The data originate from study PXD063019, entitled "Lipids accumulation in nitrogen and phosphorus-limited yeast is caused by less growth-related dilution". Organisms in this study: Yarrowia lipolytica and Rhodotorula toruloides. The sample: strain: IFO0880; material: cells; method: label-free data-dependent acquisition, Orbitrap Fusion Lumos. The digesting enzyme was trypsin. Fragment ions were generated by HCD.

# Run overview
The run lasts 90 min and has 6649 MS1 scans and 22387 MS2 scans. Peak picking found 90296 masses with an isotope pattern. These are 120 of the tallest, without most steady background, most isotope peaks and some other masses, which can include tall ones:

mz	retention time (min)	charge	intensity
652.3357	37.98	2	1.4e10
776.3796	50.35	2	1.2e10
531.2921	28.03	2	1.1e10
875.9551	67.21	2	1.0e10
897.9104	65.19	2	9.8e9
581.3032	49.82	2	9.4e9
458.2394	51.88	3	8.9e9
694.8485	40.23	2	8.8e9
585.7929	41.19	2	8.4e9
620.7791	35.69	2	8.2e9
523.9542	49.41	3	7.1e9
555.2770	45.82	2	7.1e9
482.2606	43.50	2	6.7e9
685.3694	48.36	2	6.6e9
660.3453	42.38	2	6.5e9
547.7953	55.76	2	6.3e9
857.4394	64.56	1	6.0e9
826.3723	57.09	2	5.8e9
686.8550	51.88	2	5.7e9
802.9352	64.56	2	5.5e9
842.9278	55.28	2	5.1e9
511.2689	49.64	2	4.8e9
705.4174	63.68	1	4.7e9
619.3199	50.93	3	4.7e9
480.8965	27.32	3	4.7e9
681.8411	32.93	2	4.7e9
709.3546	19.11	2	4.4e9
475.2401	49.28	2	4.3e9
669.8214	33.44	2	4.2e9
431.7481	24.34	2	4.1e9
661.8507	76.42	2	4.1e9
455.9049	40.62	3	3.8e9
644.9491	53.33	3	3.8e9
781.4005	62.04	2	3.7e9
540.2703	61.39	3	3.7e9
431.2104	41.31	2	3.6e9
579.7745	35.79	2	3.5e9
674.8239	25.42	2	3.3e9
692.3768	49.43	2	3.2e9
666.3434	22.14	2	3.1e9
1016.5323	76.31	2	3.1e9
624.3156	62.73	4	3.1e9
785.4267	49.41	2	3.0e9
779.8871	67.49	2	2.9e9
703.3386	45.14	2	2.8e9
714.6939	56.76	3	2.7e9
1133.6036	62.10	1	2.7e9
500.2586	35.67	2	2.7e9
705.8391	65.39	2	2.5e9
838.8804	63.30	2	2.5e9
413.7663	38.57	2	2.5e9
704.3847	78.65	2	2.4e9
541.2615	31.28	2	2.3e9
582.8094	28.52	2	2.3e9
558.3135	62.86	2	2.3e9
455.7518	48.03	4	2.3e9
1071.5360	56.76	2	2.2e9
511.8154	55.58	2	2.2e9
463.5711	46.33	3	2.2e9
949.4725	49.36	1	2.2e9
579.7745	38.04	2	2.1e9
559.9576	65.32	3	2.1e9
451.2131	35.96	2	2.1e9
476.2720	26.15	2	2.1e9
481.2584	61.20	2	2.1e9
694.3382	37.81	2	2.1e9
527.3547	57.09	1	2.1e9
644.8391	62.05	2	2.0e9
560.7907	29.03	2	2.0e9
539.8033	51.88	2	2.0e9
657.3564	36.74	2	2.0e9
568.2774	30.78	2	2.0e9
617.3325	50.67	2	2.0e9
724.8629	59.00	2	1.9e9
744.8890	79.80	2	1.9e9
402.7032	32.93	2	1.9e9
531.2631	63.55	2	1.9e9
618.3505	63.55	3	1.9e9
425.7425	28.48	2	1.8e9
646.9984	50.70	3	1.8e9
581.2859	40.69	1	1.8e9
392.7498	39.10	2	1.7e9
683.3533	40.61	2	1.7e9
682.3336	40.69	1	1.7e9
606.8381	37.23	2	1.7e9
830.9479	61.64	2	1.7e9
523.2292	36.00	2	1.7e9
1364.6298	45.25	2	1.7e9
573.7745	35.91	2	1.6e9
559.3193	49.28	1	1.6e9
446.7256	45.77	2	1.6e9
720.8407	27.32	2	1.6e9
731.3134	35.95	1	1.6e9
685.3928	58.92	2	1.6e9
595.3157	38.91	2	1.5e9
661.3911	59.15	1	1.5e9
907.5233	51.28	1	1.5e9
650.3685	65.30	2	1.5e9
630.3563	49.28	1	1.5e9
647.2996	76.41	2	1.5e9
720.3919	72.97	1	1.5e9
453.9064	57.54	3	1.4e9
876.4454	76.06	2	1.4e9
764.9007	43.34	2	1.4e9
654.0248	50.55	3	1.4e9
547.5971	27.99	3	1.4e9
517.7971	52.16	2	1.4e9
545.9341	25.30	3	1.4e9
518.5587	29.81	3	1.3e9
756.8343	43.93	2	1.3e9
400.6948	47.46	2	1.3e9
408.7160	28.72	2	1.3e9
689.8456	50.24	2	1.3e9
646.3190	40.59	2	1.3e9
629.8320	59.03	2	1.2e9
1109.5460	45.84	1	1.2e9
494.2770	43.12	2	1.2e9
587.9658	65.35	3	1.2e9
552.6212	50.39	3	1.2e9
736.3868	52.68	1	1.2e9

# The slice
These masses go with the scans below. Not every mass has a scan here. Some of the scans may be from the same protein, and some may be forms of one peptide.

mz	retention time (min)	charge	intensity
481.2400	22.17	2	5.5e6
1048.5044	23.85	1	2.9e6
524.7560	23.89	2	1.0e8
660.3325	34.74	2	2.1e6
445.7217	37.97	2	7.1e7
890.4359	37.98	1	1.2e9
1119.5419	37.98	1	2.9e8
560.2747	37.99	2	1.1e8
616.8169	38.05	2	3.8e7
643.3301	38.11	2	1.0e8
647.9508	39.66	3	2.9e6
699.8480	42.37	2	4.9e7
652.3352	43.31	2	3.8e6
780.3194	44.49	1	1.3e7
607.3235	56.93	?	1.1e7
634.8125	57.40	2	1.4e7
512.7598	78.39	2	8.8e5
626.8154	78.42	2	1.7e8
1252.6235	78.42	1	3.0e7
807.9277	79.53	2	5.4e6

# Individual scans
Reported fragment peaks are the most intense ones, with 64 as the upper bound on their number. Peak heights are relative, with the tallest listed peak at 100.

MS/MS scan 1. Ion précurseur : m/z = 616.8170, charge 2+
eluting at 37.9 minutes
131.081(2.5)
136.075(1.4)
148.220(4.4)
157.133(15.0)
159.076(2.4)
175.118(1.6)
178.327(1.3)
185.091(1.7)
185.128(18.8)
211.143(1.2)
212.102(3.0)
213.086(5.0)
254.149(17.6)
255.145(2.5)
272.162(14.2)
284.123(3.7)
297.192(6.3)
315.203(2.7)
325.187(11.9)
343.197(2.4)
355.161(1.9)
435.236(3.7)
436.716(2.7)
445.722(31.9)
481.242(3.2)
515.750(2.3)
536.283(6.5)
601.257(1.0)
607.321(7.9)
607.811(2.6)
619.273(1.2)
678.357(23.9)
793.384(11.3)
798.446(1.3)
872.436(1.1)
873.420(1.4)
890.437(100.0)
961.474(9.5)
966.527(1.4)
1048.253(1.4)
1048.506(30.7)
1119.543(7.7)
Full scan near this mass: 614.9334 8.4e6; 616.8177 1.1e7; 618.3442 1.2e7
Fragment ions: [(175.118, "y1 +R"), (435.236, "y3 +YP"), (536.283, "y4 +T"), (607.321, "y5 +A"), (678.357, "y6 +A"), (793.384, "y7 +D"), (890.437, "y8 +P"), (445.722, "y8++"), (481.242, "y9++ +A"), (1048.506, "y10 +S"), (1119.543, "y11 +A"), (185.128, "b2 +LA"), (272.162, "b3 +S"), (343.197, "b4 +A"), (255.145, "y2-NH3"), (436.716, "y8-H2O++"), (515.750, "y10-H2O++"), (254.149, "b3-H2O"), (325.187, "b4-H2O"), (157.133, "a2"), (315.203, "a4"), (607.811, "precursor-H2O++"), (131.081, "internal AS-CO"), (159.076, "internal AS"), (185.091, "internal PD-CO"), (213.086, "internal PD"), (284.123, "internal APD"), (355.161, "internal APDA"), (619.273, "internal PDAATY"), (136.075, "imm. Y")]
Ranked matches:
#1 LASAPDAATYPR 99%
Source protein: Elongation factor 1-beta (FGENESH: predicted gene_11.260, A0A0K3CLT6)

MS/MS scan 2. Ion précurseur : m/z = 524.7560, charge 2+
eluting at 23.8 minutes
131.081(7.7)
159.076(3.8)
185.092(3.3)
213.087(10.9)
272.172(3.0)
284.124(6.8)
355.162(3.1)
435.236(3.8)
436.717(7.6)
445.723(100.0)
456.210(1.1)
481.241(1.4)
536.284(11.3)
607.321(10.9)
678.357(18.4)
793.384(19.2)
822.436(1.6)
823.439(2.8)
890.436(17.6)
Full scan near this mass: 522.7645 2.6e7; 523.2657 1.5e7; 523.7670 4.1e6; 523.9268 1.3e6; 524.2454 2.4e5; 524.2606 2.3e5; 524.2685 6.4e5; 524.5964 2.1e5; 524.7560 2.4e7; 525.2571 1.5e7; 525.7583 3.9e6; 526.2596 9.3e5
Compared with scan 1, the neutral mass is about 184.12 Da lighter. The peaks in common include scan 1's y3, y4, y5, y6, y7, y8, y8++ and y9++. Moved by the same mass: that scan's b4 to 159.076 (b2 here).
Fragment ions: [(272.172, "y2 +PR"), (435.236, "y3 +Y"), (536.284, "y4 +T"), (607.321, "y5 +A"), (678.357, "y6 +A"), (793.384, "y7 +D"), (890.436, "y8 +P"), (445.723, "y8++"), (481.241, "y9++ +A"), (159.076, "b2 +SA"), (436.717, "y8-H2O++"), (131.081, "a2"), (185.092, "internal PD-CO"), (213.087, "internal PD"), (284.124, "internal APD"), (355.162, "internal APDA"), (456.210, "internal PDAAT")]
Ranked matches:
#1 SAPDAATYPR 99%
Source protein: Elongation factor 1-beta (FGENESH: predicted gene_11.260, A0A0K3CLT6)

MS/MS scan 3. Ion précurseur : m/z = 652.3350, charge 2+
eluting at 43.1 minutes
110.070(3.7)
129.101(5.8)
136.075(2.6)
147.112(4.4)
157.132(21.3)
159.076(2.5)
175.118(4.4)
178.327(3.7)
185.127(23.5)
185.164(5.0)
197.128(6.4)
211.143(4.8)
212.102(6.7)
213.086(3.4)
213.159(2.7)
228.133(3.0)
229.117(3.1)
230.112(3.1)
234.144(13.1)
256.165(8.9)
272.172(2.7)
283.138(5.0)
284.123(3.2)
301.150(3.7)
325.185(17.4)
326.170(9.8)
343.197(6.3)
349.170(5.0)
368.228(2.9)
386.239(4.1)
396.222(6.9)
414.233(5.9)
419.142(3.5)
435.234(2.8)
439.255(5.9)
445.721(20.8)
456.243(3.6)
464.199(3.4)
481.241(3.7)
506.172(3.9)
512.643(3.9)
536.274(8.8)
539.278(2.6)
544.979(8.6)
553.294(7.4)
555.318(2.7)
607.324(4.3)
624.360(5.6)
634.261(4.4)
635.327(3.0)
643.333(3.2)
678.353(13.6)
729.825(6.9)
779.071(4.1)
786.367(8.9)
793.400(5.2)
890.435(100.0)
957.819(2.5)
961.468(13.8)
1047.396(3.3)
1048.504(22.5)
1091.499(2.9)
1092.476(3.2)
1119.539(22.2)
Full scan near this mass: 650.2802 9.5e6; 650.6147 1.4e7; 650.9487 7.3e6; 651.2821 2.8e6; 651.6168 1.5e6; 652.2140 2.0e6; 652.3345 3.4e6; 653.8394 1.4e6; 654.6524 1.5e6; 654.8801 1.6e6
Relative to scan 1, the neutral mass is about 71.04 Da heavier. Recurring here: that scan's y4, y5, y6, y8, y8++, y9++, y10 and y11. Moved by the same mass: that scan's b2 to 256.165 (b3 here), b3 to 343.197 (b4 here), b4 to 414.233 (b5 here).
Fragment ions: [(175.118, "y1 +R"), (272.172, "y2 +P"), (435.234, "y3 +Y"), (536.274, "y4 +T"), (607.324, "y5 +A"), (678.353, "y6 +A"), (890.435, "y8 +PD"), (445.721, "y8++"), (961.468, "y9 +A"), (481.241, "y9++"), (1048.504, "y10 +S"), (1119.539, "y11 +A"), (185.127, "b2 +AL"), (256.165, "b3 +A"), (343.197, "b4 +S"), (414.233, "b5 +A"), (325.185, "b4-H2O"), (396.222, "b5-H2O"), (157.132, "a2"), (386.239, "a5"), (643.333, "precursor-H2O++"), (159.076, "internal AS"), (212.102, "internal ASA-H2O"), (213.086, "internal PD"), (230.112, "internal ASA"), (284.123, "internal APD"), (136.075, "imm. Y")]
Ranked matches:
#1 ALASAPDAATYPR 99%
Source protein: Elongation factor 1-beta (FGENESH: predicted gene_11.260, A0A0K3CLT6)

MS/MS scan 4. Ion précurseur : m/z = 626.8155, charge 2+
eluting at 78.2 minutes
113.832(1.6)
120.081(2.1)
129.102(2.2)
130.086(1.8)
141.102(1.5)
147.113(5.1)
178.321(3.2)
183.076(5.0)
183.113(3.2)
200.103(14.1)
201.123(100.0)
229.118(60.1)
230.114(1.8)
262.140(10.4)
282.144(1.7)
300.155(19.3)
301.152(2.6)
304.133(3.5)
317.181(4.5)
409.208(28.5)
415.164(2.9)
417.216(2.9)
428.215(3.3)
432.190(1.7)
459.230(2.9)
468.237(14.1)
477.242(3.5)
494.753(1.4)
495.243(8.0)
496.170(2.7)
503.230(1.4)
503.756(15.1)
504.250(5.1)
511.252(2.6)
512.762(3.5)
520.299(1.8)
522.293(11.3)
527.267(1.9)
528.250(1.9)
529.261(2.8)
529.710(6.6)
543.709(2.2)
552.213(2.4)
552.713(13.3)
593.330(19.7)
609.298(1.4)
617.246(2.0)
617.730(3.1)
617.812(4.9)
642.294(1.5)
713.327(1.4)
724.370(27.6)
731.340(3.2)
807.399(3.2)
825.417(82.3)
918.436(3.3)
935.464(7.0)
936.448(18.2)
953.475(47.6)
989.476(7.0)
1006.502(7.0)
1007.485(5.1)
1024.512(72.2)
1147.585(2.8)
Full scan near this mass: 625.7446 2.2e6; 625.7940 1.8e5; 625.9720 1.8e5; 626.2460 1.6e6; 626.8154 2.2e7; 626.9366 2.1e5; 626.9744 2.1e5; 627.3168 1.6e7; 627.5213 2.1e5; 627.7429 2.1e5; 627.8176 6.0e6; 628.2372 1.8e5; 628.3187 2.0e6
Fragment ions: [(147.113, "y1 +K"), (262.140, "y2 +D"), (409.208, "y3 +F"), (522.293, "y4 +I"), (593.330, "y5 +A"), (724.370, "y6 +M"), (825.417, "y7 +T"), (953.475, "y8 +Q"), (477.242, "y8++"), (1024.512, "y9 +A"), (512.762, "y9++"), (229.118, "b2 +DL"), (300.155, "b3 +A"), (428.215, "b4 +Q"), (529.261, "b5 +T"), (731.340, "b7 +MA"), (129.102, "y1-H2O"), (130.086, "y1-NH3"), (935.464, "y8-H2O"), (936.448, "y8-NH3"), (468.237, "y8-H2O++"), (1006.502, "y9-H2O"), (1007.485, "y9-NH3"), (503.756, "y9-H2O++"), (504.250, "y9-NH3++"), (282.144, "b3-H2O"), (511.252, "b5-H2O"), (642.294, "b6-H2O"), (713.327, "b7-H2O"), (201.123, "a2"), (617.812, "precursor-H2O++"), (200.103, "internal AQ"), (230.114, "internal QT"), (301.152, "internal AQT"), (304.133, "internal TMA"), (417.216, "internal TMAI"), (432.190, "internal AQTM"), (120.081, "imm. F")]
Ranked matches:
#1 DLAQTMAIFDK 99%
Source protein: GDP-L-fucose synthase (FGENESH: predicted gene_10.264, A0A0K3CQT2)

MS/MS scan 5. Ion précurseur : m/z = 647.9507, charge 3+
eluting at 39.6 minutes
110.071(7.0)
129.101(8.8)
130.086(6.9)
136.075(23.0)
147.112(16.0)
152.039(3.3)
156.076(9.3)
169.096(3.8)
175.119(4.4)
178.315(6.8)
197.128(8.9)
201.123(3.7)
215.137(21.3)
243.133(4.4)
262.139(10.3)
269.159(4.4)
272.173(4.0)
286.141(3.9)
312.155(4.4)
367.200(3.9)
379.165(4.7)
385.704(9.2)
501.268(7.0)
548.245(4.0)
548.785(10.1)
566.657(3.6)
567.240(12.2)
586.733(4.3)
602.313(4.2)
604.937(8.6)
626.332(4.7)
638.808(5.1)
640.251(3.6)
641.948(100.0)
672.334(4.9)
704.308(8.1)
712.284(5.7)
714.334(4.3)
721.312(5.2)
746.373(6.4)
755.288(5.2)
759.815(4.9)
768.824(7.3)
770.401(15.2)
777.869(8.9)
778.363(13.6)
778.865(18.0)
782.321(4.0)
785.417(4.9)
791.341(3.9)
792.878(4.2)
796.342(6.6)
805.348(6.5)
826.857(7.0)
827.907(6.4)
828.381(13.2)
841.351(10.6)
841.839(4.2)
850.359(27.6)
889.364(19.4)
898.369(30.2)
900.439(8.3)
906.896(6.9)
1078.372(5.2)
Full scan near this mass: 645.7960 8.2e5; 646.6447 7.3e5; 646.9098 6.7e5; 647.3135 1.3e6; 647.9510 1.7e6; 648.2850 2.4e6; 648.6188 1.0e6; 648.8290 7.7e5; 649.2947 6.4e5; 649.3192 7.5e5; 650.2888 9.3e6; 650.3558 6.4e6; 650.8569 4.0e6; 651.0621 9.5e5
Fragment ions: [(147.112, "y1 +K"), (262.139, "y2 +D"), (501.268, "y5 +PAA"), (602.313, "y6 +T"), (770.401, "y8 +PA"), (385.704, "y8++"), (704.308, "y15++"), (768.824, "y16++ +E"), (850.359, "y17++ +Y"), (567.240, "y17+++"), (906.896, "y18++ +L"), (604.937, "y18+++"), (243.133, "b2 +EL"), (129.101, "y1-H2O"), (130.086, "y1-NH3"), (759.815, "y16-H2O++"), (841.351, "y17-H2O++"), (841.839, "y17-NH3++"), (215.137, "a2"), (641.948, "precursor-H2O+++"), (169.096, "internal PA"), (136.075, "imm. Y")]
Ranked matches:
#1 ELYESTGEGPAPATPAADK + a calcium ion in place of two protons (+37.947 Da) (site open) 90%
Source protein: a variant or close relative of Hmg20b-like protein (Rt10032_c01g0308, A0A511K7G7)

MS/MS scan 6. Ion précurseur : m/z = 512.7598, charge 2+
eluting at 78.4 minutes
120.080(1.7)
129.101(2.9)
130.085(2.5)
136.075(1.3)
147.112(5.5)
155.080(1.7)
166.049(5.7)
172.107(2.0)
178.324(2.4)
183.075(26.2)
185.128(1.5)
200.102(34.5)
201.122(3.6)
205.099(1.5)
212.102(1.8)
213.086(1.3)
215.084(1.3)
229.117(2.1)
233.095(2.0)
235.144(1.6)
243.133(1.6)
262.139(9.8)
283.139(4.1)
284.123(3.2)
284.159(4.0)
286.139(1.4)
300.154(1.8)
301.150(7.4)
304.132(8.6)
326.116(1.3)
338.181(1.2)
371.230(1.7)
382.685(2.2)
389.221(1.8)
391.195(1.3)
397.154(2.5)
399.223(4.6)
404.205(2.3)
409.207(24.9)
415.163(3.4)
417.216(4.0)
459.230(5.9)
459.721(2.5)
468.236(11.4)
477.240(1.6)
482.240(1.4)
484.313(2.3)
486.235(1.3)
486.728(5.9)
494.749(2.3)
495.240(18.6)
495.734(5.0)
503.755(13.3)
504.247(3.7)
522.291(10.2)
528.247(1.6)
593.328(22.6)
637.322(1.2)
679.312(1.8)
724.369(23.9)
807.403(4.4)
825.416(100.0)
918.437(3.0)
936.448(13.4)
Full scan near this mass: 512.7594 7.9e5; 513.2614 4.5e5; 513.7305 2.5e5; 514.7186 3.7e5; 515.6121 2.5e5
Compared with scan 4, the neutral mass is about 228.11 Da lighter. Recurring here: scan 4's y1, y2, y3, y4, y5, y6, y7 and y8++. Moved by the same mass: that scan's b4 to 200.102 (b2 here), b5 to 301.150 (b3 here).
Fragment ions: [(147.112, "y1 +K"), (262.139, "y2 +D"), (409.207, "y3 +F"), (522.291, "y4 +I"), (593.328, "y5 +A"), (724.369, "y6 +M"), (825.416, "y7 +T"), (477.240, "y8++ +Q"), (200.102, "b2 +AQ"), (301.150, "b3 +T"), (129.101, "y1-H2O"), (130.085, "y1-NH3"), (391.195, "y3-H2O"), (807.403, "y7-H2O"), (404.205, "y7-H2O++"), (936.448, "y8-NH3"), (468.236, "y8-H2O++"), (183.075, "b2-NH3"), (283.139, "b3-H2O"), (284.123, "b3-NH3"), (415.163, "b4-NH3"), (172.107, "a2"), (503.755, "precursor-H2O++"), (504.247, "precursor-NH3++"), (185.128, "internal AI"), (205.099, "internal TM-CO"), (215.084, "internal TM-H2O"), (233.095, "internal TM"), (304.132, "internal TMA"), (417.216, "internal TMAI"), (120.080, "imm. F")]
Ranked matches:
#1 AQTMAIFDK 99%
Source protein: GDP-L-fucose synthase (FGENESH: predicted gene_10.264, A0A0K3CQT2)

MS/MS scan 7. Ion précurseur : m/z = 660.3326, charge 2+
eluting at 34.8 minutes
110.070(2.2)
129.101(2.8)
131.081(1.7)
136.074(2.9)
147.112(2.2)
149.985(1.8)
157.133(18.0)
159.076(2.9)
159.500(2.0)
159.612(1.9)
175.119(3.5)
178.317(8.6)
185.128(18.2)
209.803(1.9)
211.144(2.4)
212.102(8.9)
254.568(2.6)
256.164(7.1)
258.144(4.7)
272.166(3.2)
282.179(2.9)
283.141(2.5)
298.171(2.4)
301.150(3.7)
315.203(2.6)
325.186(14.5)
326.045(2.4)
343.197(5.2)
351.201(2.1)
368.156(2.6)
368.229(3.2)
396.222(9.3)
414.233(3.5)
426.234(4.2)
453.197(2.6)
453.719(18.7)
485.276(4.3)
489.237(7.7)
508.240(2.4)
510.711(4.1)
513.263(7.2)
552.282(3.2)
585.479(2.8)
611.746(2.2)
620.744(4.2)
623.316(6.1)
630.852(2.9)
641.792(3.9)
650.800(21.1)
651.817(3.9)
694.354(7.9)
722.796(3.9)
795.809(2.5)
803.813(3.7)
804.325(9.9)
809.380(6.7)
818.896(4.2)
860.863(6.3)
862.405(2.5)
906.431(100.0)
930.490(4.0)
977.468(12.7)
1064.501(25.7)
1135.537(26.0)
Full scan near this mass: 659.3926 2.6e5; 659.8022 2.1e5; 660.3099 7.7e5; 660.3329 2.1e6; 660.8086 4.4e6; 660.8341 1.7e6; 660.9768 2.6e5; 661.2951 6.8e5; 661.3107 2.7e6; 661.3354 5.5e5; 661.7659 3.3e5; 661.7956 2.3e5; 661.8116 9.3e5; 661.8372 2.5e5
Against scan 3, the neutral mass is about 16.00 Da heavier. The peaks in common include scan 3's b2, b3, b4, b5 and y1. Shifted by that mass, divided by the ion's charge: scan 3's y4 to 552.282, y5 to 623.316, y6 to 694.354, y8 to 906.431, y8++ to 453.719.
Fragment ions: [(175.119, "y1 +R"), (552.282, "y4 +TYP(+15.99)"), (623.316, "y5 +A"), (694.354, "y6 +A"), (809.380, "y7 +D"), (906.431, "y8 +P"), (453.719, "y8++"), (977.468, "y9 +A"), (489.237, "y9++"), (1064.501, "y10 +S"), (1135.537, "y11 +A"), (185.128, "b2 +AL"), (256.164, "b3 +A"), (343.197, "b4 +S"), (414.233, "b5 +A"), (325.186, "b4-H2O"), (396.222, "b5-H2O"), (157.133, "a2"), (315.203, "a4"), (651.817, "precursor-NH3++"), (131.081, "internal AS-CO"), (159.076, "internal AS"), (136.074, "imm. Y")]
Ranked matches:
#1 ALASAPDAATYP(+15.99)R 60%
Source protein: Elongation factor 1-beta (FGENESH: predicted gene_11.260, A0A0K3CLT6), if the peptide is right

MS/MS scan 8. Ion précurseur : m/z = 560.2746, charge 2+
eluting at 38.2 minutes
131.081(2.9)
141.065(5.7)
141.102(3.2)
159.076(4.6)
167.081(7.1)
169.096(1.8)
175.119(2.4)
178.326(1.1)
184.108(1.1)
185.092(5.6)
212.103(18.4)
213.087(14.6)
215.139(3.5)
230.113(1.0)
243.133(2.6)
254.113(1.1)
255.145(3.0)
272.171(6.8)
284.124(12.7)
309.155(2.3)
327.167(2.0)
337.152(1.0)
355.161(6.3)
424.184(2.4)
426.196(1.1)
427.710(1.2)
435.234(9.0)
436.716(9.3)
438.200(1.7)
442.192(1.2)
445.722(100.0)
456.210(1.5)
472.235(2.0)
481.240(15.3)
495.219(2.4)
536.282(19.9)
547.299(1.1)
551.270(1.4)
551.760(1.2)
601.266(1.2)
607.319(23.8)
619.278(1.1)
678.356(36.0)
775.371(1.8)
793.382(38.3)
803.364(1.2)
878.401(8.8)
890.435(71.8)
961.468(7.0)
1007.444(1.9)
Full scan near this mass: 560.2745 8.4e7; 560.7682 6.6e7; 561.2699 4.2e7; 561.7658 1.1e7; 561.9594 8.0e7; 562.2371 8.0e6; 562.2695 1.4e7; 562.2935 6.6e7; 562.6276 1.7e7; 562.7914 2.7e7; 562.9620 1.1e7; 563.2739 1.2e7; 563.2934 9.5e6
Compared with scan 2, this peptide measures about 71.04 Da heavier. The peaks in common include scan 2's y3, y4, y5, y6, y7, y8, y8++ and y9++. Moved by the same mass: that scan's b2 to 230.113 (b3 here).
Fragment ions: [(175.119, "y1 +R"), (272.171, "y2 +P"), (435.234, "y3 +Y"), (536.282, "y4 +T"), (607.319, "y5 +A"), (678.356, "y6 +A"), (793.382, "y7 +D"), (890.435, "y8 +P"), (445.722, "y8++"), (961.468, "y9 +A"), (481.240, "y9++"), (159.076, "b2 +AS"), (230.113, "b3 +A"), (327.167, "b4 +P"), (442.192, "b5 +D"), (255.145, "y2-NH3"), (775.371, "y7-H2O"), (436.716, "y8-H2O++"), (472.235, "y9-H2O++"), (141.065, "b2-H2O"), (212.103, "b3-H2O"), (309.155, "b4-H2O"), (424.184, "b5-H2O"), (495.219, "b6-H2O"), (131.081, "a2"), (551.270, "precursor-H2O++"), (551.760, "precursor-NH3++"), (141.102, "internal AP-CO"), (169.096, "internal AP"), (185.092, "internal PD-CO"), (213.087, "internal PD"), (284.124, "internal APD"), (355.161, "internal APDA"), (456.210, "internal PDAAT")]
Ranked matches:
#1 ASAPDAATYPR 99%
Source protein: Elongation factor 1-beta (FGENESH: predicted gene_11.260, A0A0K3CLT6)

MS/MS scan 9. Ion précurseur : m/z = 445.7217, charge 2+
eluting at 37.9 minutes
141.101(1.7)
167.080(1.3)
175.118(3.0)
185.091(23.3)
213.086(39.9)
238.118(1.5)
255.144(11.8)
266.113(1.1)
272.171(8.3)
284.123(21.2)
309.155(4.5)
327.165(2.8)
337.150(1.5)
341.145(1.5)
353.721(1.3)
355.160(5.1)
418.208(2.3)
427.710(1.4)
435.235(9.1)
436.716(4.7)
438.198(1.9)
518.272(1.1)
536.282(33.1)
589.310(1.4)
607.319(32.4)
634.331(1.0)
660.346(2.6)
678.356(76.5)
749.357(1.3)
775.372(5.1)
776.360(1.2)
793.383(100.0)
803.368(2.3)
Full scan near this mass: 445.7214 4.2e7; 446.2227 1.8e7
Compared with scan 2, this peptide measures about 158.07 Da lighter. The peaks in common include scan 2's y2, y3, y4, y5, y6 and y7.
Fragment ions: [(175.118, "y1 +R"), (272.171, "y2 +P"), (435.235, "y3 +Y"), (536.282, "y4 +T"), (607.319, "y5 +A"), (678.356, "y6 +A"), (793.383, "y7 +D"), (213.086, "b2 +PD"), (284.123, "b3 +A"), (355.160, "b4 +A"), (255.144, "y2-NH3"), (418.208, "y3-NH3"), (518.272, "y4-H2O"), (589.310, "y5-H2O"), (660.346, "y6-H2O"), (775.372, "y7-H2O"), (776.360, "y7-NH3"), (266.113, "b3-H2O"), (337.150, "b4-H2O"), (438.198, "b5-H2O"), (185.091, "a2"), (327.165, "a4"), (436.716, "precursor-H2O++")]
Ranked matches:
#1 PDAATYPR 99%
Source protein: Elongation factor 1-beta (FGENESH: predicted gene_11.260, A0A0K3CLT6)

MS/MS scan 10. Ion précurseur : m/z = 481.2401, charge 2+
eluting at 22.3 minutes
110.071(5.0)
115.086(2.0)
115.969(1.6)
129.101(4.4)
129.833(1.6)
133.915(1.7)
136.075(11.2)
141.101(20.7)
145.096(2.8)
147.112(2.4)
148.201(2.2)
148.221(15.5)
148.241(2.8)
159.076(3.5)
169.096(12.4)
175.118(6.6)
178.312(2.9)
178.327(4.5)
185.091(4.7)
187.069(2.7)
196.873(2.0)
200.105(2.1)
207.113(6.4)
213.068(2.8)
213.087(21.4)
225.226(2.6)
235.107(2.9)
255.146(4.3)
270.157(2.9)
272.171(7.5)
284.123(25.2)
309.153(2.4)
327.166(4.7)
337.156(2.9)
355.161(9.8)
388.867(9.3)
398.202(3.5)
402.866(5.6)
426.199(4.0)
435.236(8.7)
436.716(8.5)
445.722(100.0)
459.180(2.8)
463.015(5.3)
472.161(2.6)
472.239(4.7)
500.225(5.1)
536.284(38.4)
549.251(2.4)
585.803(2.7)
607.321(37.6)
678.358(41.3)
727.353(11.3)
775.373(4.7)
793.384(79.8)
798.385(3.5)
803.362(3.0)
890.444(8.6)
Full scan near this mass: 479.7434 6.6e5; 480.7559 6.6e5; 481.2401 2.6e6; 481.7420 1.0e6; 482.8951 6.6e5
Relative to scan 9, the neutral mass is about 71.04 Da heavier. Shared peaks include scan 9's y1, y2, y3, y4, y5, y6 and y7. Shifted by that mass: scan 9's b2 to 284.123 (b3 here), b3 to 355.161 (b4 here), b4 to 426.199 (b5 here).
Fragment ions: [(175.118, "y1 +R"), (272.171, "y2 +P"), (435.236, "y3 +Y"), (536.284, "y4 +T"), (607.321, "y5 +A"), (678.358, "y6 +A"), (793.384, "y7 +D"), (890.444, "y8 +P"), (445.722, "y8++"), (169.096, "b2 +AP"), (284.123, "b3 +D"), (355.161, "b4 +A"), (426.199, "b5 +A"), (255.146, "y2-NH3"), (775.373, "y7-H2O"), (436.716, "y8-H2O++"), (337.156, "b4-H2O"), (141.101, "a2"), (327.166, "a4"), (398.202, "a5"), (472.239, "precursor-H2O++"), (159.076, "internal DA-CO"), (185.091, "internal PD-CO"), (187.069, "internal DA"), (213.087, "internal PD"), (136.075, "imm. Y")]
Ranked matches:
#1 APDAATYPR 99%
Source protein: Elongation factor 1-beta (FGENESH: predicted gene_11.260, A0A0K3CLT6)

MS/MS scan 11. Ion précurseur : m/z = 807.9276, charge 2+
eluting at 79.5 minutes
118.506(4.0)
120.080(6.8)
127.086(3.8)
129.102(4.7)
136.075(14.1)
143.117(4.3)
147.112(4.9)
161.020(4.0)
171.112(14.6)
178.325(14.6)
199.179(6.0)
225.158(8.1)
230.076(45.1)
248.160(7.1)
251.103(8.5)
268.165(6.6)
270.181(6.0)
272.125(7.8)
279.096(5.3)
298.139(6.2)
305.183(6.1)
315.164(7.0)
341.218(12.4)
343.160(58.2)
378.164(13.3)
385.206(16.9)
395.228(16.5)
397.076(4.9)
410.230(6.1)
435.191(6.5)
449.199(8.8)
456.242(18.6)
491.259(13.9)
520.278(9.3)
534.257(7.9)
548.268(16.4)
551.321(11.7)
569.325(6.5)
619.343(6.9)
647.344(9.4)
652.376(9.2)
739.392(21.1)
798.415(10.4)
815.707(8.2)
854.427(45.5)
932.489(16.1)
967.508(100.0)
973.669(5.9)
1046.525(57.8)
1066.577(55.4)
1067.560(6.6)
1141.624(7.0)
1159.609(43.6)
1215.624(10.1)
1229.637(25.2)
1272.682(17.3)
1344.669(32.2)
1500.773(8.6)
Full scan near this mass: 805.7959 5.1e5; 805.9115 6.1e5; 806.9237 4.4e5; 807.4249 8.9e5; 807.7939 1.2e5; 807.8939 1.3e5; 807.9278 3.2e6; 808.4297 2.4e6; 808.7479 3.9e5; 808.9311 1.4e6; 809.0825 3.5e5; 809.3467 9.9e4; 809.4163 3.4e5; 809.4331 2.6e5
Fragment ions: [(147.112, "y1 +K"), (305.183, "y3 +AS"), (491.259, "y4 +W"), (932.489, "y8"), (1046.525, "y9 +N"), (1159.609, "y10 +I"), (1272.682, "y11 +L"), (230.076, "b2 +DN"), (343.160, "b3 +L"), (456.242, "b4 +L"), (569.325, "b5 +I"), (129.102, "y1-H2O"), (551.321, "b5-H2O"), (315.164, "a3"), (341.218, "internal NLL")]
Ranked matches:
#1 DNLLINDNVLWASK 99%
Source protein: GDP-L-fucose synthase (FGENESH: predicted gene_10.264, A0A0K3CQT2)

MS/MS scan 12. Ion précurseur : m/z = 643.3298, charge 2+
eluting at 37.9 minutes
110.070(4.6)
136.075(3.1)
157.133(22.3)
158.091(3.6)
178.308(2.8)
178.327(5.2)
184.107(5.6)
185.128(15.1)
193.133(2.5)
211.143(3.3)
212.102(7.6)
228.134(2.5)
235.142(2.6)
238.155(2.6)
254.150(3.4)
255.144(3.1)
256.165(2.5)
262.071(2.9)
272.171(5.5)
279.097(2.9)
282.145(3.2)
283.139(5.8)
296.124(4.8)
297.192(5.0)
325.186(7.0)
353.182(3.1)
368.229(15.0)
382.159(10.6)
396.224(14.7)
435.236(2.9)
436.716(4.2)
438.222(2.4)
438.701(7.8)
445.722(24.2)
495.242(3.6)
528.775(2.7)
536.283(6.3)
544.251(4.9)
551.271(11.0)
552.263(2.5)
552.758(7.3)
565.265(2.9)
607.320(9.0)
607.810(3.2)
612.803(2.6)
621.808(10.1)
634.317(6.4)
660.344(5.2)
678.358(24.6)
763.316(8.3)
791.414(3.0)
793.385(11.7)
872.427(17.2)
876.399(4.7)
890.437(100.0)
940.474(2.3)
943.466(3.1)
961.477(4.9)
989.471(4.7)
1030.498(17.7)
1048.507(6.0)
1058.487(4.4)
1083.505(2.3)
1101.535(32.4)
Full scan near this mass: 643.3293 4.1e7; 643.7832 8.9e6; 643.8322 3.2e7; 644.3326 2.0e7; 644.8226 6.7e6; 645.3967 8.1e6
Relative to scan 3, this peptide measures about 18.01 Da lighter. Recurring here: that scan's y2, y3, y4, y5, y6, y8, y8++ and y9. Moved by the same mass: that scan's b4 to 325.186, b5 to 396.224, y10 to 1030.498, y11 to 1101.535.
Fragment ions: [(272.171, "y2 +PR"), (435.236, "y3 +Y"), (536.283, "y4 +T"), (607.320, "y5 +A"), (678.358, "y6 +A"), (793.385, "y7 +D"), (890.437, "y8 +P"), (445.722, "y8++"), (961.477, "y9 +A"), (1030.498, "y10 +S(-18.01)"), (1101.535, "y11 +A"), (551.271, "y11++"), (607.810, "y12++ +L"), (185.128, "b2 +AL"), (256.165, "b3 +A"), (325.186, "b4 +S(-18.01)"), (396.224, "b5 +A"), (158.091, "y1-NH3"), (255.144, "y2-NH3"), (660.344, "y6-H2O"), (872.427, "y8-H2O"), (436.716, "y8-H2O++"), (943.466, "y9-H2O"), (238.155, "b3-H2O"), (157.133, "a2"), (297.192, "a4"), (368.229, "a5"), (634.317, "precursor-H2O++"), (212.102, "internal AS(-18.01)A"), (254.150, "internal LAS(-18.01)"), (136.075, "imm. Y")]
Ranked matches:
#1 ALAS(-18.01)APDAATYPR 90%
Source protein: Elongation factor 1-beta (FGENESH: predicted gene_11.260, A0A0K3CLT6)

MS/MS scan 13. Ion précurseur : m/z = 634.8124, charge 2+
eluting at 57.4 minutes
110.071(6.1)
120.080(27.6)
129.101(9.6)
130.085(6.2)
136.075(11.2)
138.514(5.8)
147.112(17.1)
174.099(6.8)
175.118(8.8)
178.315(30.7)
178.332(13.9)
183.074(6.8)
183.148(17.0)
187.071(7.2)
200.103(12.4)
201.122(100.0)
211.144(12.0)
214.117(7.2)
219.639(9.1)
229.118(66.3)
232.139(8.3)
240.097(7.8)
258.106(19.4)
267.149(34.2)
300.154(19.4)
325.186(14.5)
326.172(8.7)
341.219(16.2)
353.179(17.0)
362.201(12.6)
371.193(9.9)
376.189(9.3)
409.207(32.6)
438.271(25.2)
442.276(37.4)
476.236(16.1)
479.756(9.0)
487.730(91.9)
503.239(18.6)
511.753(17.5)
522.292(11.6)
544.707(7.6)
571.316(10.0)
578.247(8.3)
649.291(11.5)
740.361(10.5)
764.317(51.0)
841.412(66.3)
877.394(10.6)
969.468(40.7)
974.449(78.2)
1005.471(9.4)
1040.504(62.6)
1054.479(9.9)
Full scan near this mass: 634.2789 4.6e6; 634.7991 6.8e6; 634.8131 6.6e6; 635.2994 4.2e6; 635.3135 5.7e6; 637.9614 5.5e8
Against scan 4, the neutral mass is about 15.99 Da heavier. Shared peaks include scan 4's b2, b3, y1, y3 and y4. Shifted by that mass: that scan's y6 to 740.361, y7 to 841.412, y8 to 969.468, y9 to 1040.504.
Fragment ions: [(147.112, "y1 +K"), (409.207, "y3 +FD"), (522.292, "y4 +I"), (740.361, "y6 +M(+15.99)A"), (841.412, "y7 +T"), (969.468, "y8 +Q"), (1040.504, "y9 +A"), (229.118, "b2 +DL"), (300.154, "b3 +A"), (129.101, "y1-H2O"), (130.085, "y1-NH3"), (476.236, "y8-H2O++"), (511.753, "y9-H2O++"), (201.122, "a2"), (200.103, "internal AQ"), (120.080, "imm. F")]
Ranked matches:
#1 DLAQTM(+15.99)AIFDK 99%
Source protein: GDP-L-fucose synthase (FGENESH: predicted gene_10.264, A0A0K3CQT2)

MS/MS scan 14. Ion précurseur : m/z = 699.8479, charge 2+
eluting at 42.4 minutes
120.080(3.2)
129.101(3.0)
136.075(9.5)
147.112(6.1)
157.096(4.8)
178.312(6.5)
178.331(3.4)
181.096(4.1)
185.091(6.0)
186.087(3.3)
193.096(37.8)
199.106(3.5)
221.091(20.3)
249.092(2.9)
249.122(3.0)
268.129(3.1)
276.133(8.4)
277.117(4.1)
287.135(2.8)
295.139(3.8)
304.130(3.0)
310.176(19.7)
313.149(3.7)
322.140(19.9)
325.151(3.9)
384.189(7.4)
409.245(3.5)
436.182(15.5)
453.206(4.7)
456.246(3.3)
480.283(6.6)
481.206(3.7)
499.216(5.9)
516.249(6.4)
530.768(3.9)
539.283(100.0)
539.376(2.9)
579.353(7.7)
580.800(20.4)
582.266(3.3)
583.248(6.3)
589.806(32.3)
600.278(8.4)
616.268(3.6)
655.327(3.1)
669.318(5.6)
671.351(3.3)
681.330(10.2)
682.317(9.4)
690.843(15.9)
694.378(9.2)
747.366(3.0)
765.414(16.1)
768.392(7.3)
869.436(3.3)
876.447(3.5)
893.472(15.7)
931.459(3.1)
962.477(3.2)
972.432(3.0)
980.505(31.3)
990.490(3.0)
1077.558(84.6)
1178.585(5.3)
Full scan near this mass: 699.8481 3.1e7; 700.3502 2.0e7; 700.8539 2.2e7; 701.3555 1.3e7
Fragment ions: [(147.112, "y1 +K"), (310.176, "y2 +Y"), (409.245, "y3 +V"), (480.283, "y4 +A"), (579.353, "y5 +V"), (694.378, "y6 +D"), (765.414, "y7 +A"), (893.472, "y8 +Q"), (980.505, "y9 +S"), (1077.558, "y10 +P"), (539.283, "y10++"), (589.806, "y11++ +T"), (221.091, "b2 +GY"), (322.140, "b3 +T"), (129.101, "y1-H2O"), (876.447, "y8-NH3"), (530.768, "y10-NH3++"), (580.800, "y11-H2O++"), (304.130, "b3-H2O"), (616.268, "b6-H2O"), (193.096, "a2"), (690.843, "precursor-H2O++"), (157.096, "internal PS-CO"), (181.096, "internal TP-H2O"), (185.091, "internal PS"), (199.106, "internal TP"), (287.135, "internal SQA"), (295.139, "internal PSQ-H2O"), (313.149, "internal PSQ"), (384.189, "internal PSQA"), (499.216, "internal PSQAD"), (136.075, "imm. Y")]
Ranked matches:
#1 GYTPSQADVAVYK 99%
Source protein: Elongation factor 1-beta (FGENESH: predicted gene_11.260, A0A0K3CLT6)

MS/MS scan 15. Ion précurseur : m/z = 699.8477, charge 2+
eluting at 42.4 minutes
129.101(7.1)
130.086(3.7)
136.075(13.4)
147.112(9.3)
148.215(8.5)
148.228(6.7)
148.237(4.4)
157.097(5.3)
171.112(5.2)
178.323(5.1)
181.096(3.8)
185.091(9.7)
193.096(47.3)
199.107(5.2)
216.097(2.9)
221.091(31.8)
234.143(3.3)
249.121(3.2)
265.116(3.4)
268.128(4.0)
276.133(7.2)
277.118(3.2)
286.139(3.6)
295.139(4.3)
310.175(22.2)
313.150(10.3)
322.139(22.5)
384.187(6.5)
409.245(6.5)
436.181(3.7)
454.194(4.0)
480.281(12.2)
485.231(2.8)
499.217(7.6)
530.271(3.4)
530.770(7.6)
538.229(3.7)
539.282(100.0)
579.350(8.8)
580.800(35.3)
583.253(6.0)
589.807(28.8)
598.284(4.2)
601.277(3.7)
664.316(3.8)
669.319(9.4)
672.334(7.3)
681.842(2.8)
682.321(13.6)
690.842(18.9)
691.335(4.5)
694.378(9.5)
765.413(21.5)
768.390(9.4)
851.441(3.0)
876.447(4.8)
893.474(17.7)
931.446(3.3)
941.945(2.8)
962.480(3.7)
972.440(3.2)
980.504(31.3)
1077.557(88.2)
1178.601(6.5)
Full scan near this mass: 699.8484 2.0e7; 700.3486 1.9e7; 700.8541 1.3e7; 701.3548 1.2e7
The same precursor as scan 14 and at about the same time. Shared peaks include scan 14's y5, y6, y7, y8, y9, y10, y10++ and y11++.
Fragment ions: [(147.112, "y1 +K"), (310.175, "y2 +Y"), (409.245, "y3 +V"), (480.281, "y4 +A"), (579.350, "y5 +V"), (694.378, "y6 +D"), (765.413, "y7 +A"), (893.474, "y8 +Q"), (980.504, "y9 +S"), (1077.557, "y10 +P"), (539.282, "y10++"), (1178.601, "y11 +T"), (589.807, "y11++"), (221.091, "b2 +GY"), (322.139, "b3 +T"), (129.101, "y1-H2O"), (130.086, "y1-NH3"), (876.447, "y8-NH3"), (530.271, "y10-H2O++"), (530.770, "y10-NH3++"), (580.800, "y11-H2O++"), (972.440, "b10-H2O"), (193.096, "a2"), (690.842, "precursor-H2O++"), (691.335, "precursor-NH3++"), (157.097, "internal PS-CO"), (171.112, "internal VA"), (181.096, "internal TP-H2O"), (185.091, "internal PS"), (199.107, "internal TP"), (216.097, "internal SQ"), (265.116, "internal YT"), (268.128, "internal TPS-H2O"), (286.139, "internal TPS"), (295.139, "internal PSQ-H2O"), (313.150, "internal PSQ"), (384.187, "internal PSQA"), (499.217, "internal PSQAD"), (598.284, "internal PSQADV"), (136.075, "imm. Y")]
Ranked matches:
#1 GYTPSQADVAVYK 99%
Source protein: Elongation factor 1-beta (FGENESH: predicted gene_11.260, A0A0K3CLT6)

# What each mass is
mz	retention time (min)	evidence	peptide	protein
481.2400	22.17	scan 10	APDAATYPR	Elongation factor 1-beta (A0A0K3CLT6)
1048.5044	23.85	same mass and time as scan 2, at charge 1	SAPDAATYPR	Elongation factor 1-beta (A0A0K3CLT6)
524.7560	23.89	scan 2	SAPDAATYPR	Elongation factor 1-beta (A0A0K3CLT6)
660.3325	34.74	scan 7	ALASAPDAATYP(+15.99)R (uncertain)	Elongation factor 1-beta (A0A0K3CLT6), if the peptide is right
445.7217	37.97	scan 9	PDAATYPR	Elongation factor 1-beta (A0A0K3CLT6)
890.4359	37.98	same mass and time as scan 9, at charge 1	PDAATYPR	Elongation factor 1-beta (A0A0K3CLT6)
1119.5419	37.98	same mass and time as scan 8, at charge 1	ASAPDAATYPR	Elongation factor 1-beta (A0A0K3CLT6)
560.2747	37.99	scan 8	ASAPDAATYPR	Elongation factor 1-beta (A0A0K3CLT6)
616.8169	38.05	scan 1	LASAPDAATYPR	Elongation factor 1-beta (A0A0K3CLT6)
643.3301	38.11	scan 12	ALAS(-18.01)APDAATYPR	Elongation factor 1-beta (A0A0K3CLT6)
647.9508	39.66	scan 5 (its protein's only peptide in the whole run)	ELYESTGEGPAPATPAADK and a calcium ion in place of two protons (+37.947 Da), position not fixed by the fragments	a variant or close relative of Hmg20b-like protein (A0A511K7G7) (rests on one peptide)
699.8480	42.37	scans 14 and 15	GYTPSQADVAVYK	Elongation factor 1-beta (A0A0K3CLT6)
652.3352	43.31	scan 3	ALASAPDAATYPR	Elongation factor 1-beta (A0A0K3CLT6)
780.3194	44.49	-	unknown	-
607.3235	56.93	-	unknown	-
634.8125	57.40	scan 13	DLAQTM(+15.99)AIFDK	GDP-L-fucose synthase (A0A0K3CQT2)
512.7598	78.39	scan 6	AQTMAIFDK	GDP-L-fucose synthase (A0A0K3CQT2)
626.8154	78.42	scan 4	DLAQTMAIFDK	GDP-L-fucose synthase (A0A0K3CQT2)
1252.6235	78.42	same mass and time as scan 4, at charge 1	DLAQTMAIFDK	GDP-L-fucose synthase (A0A0K3CQT2)
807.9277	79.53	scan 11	DNLLINDNVLWASK	GDP-L-fucose synthase (A0A0K3CQT2)

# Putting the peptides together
- Scans 1, 2, 3, 8, 9, 10, 12, 14 and 15: 7 peptides of Elongation factor 1-beta (FGENESH: predicted gene_11.260, A0A0K3CLT6). These scans cover residues 27-52 of its 222 residues. Scan 7 may belong here too.
- Scans 4, 6, 11 and 13: 3 peptides of GDP-L-fucose synthase (FGENESH: predicted gene_10.264, A0A0K3CQT2). These scans cover residues 55-65 and 94-107 of its 333 residues.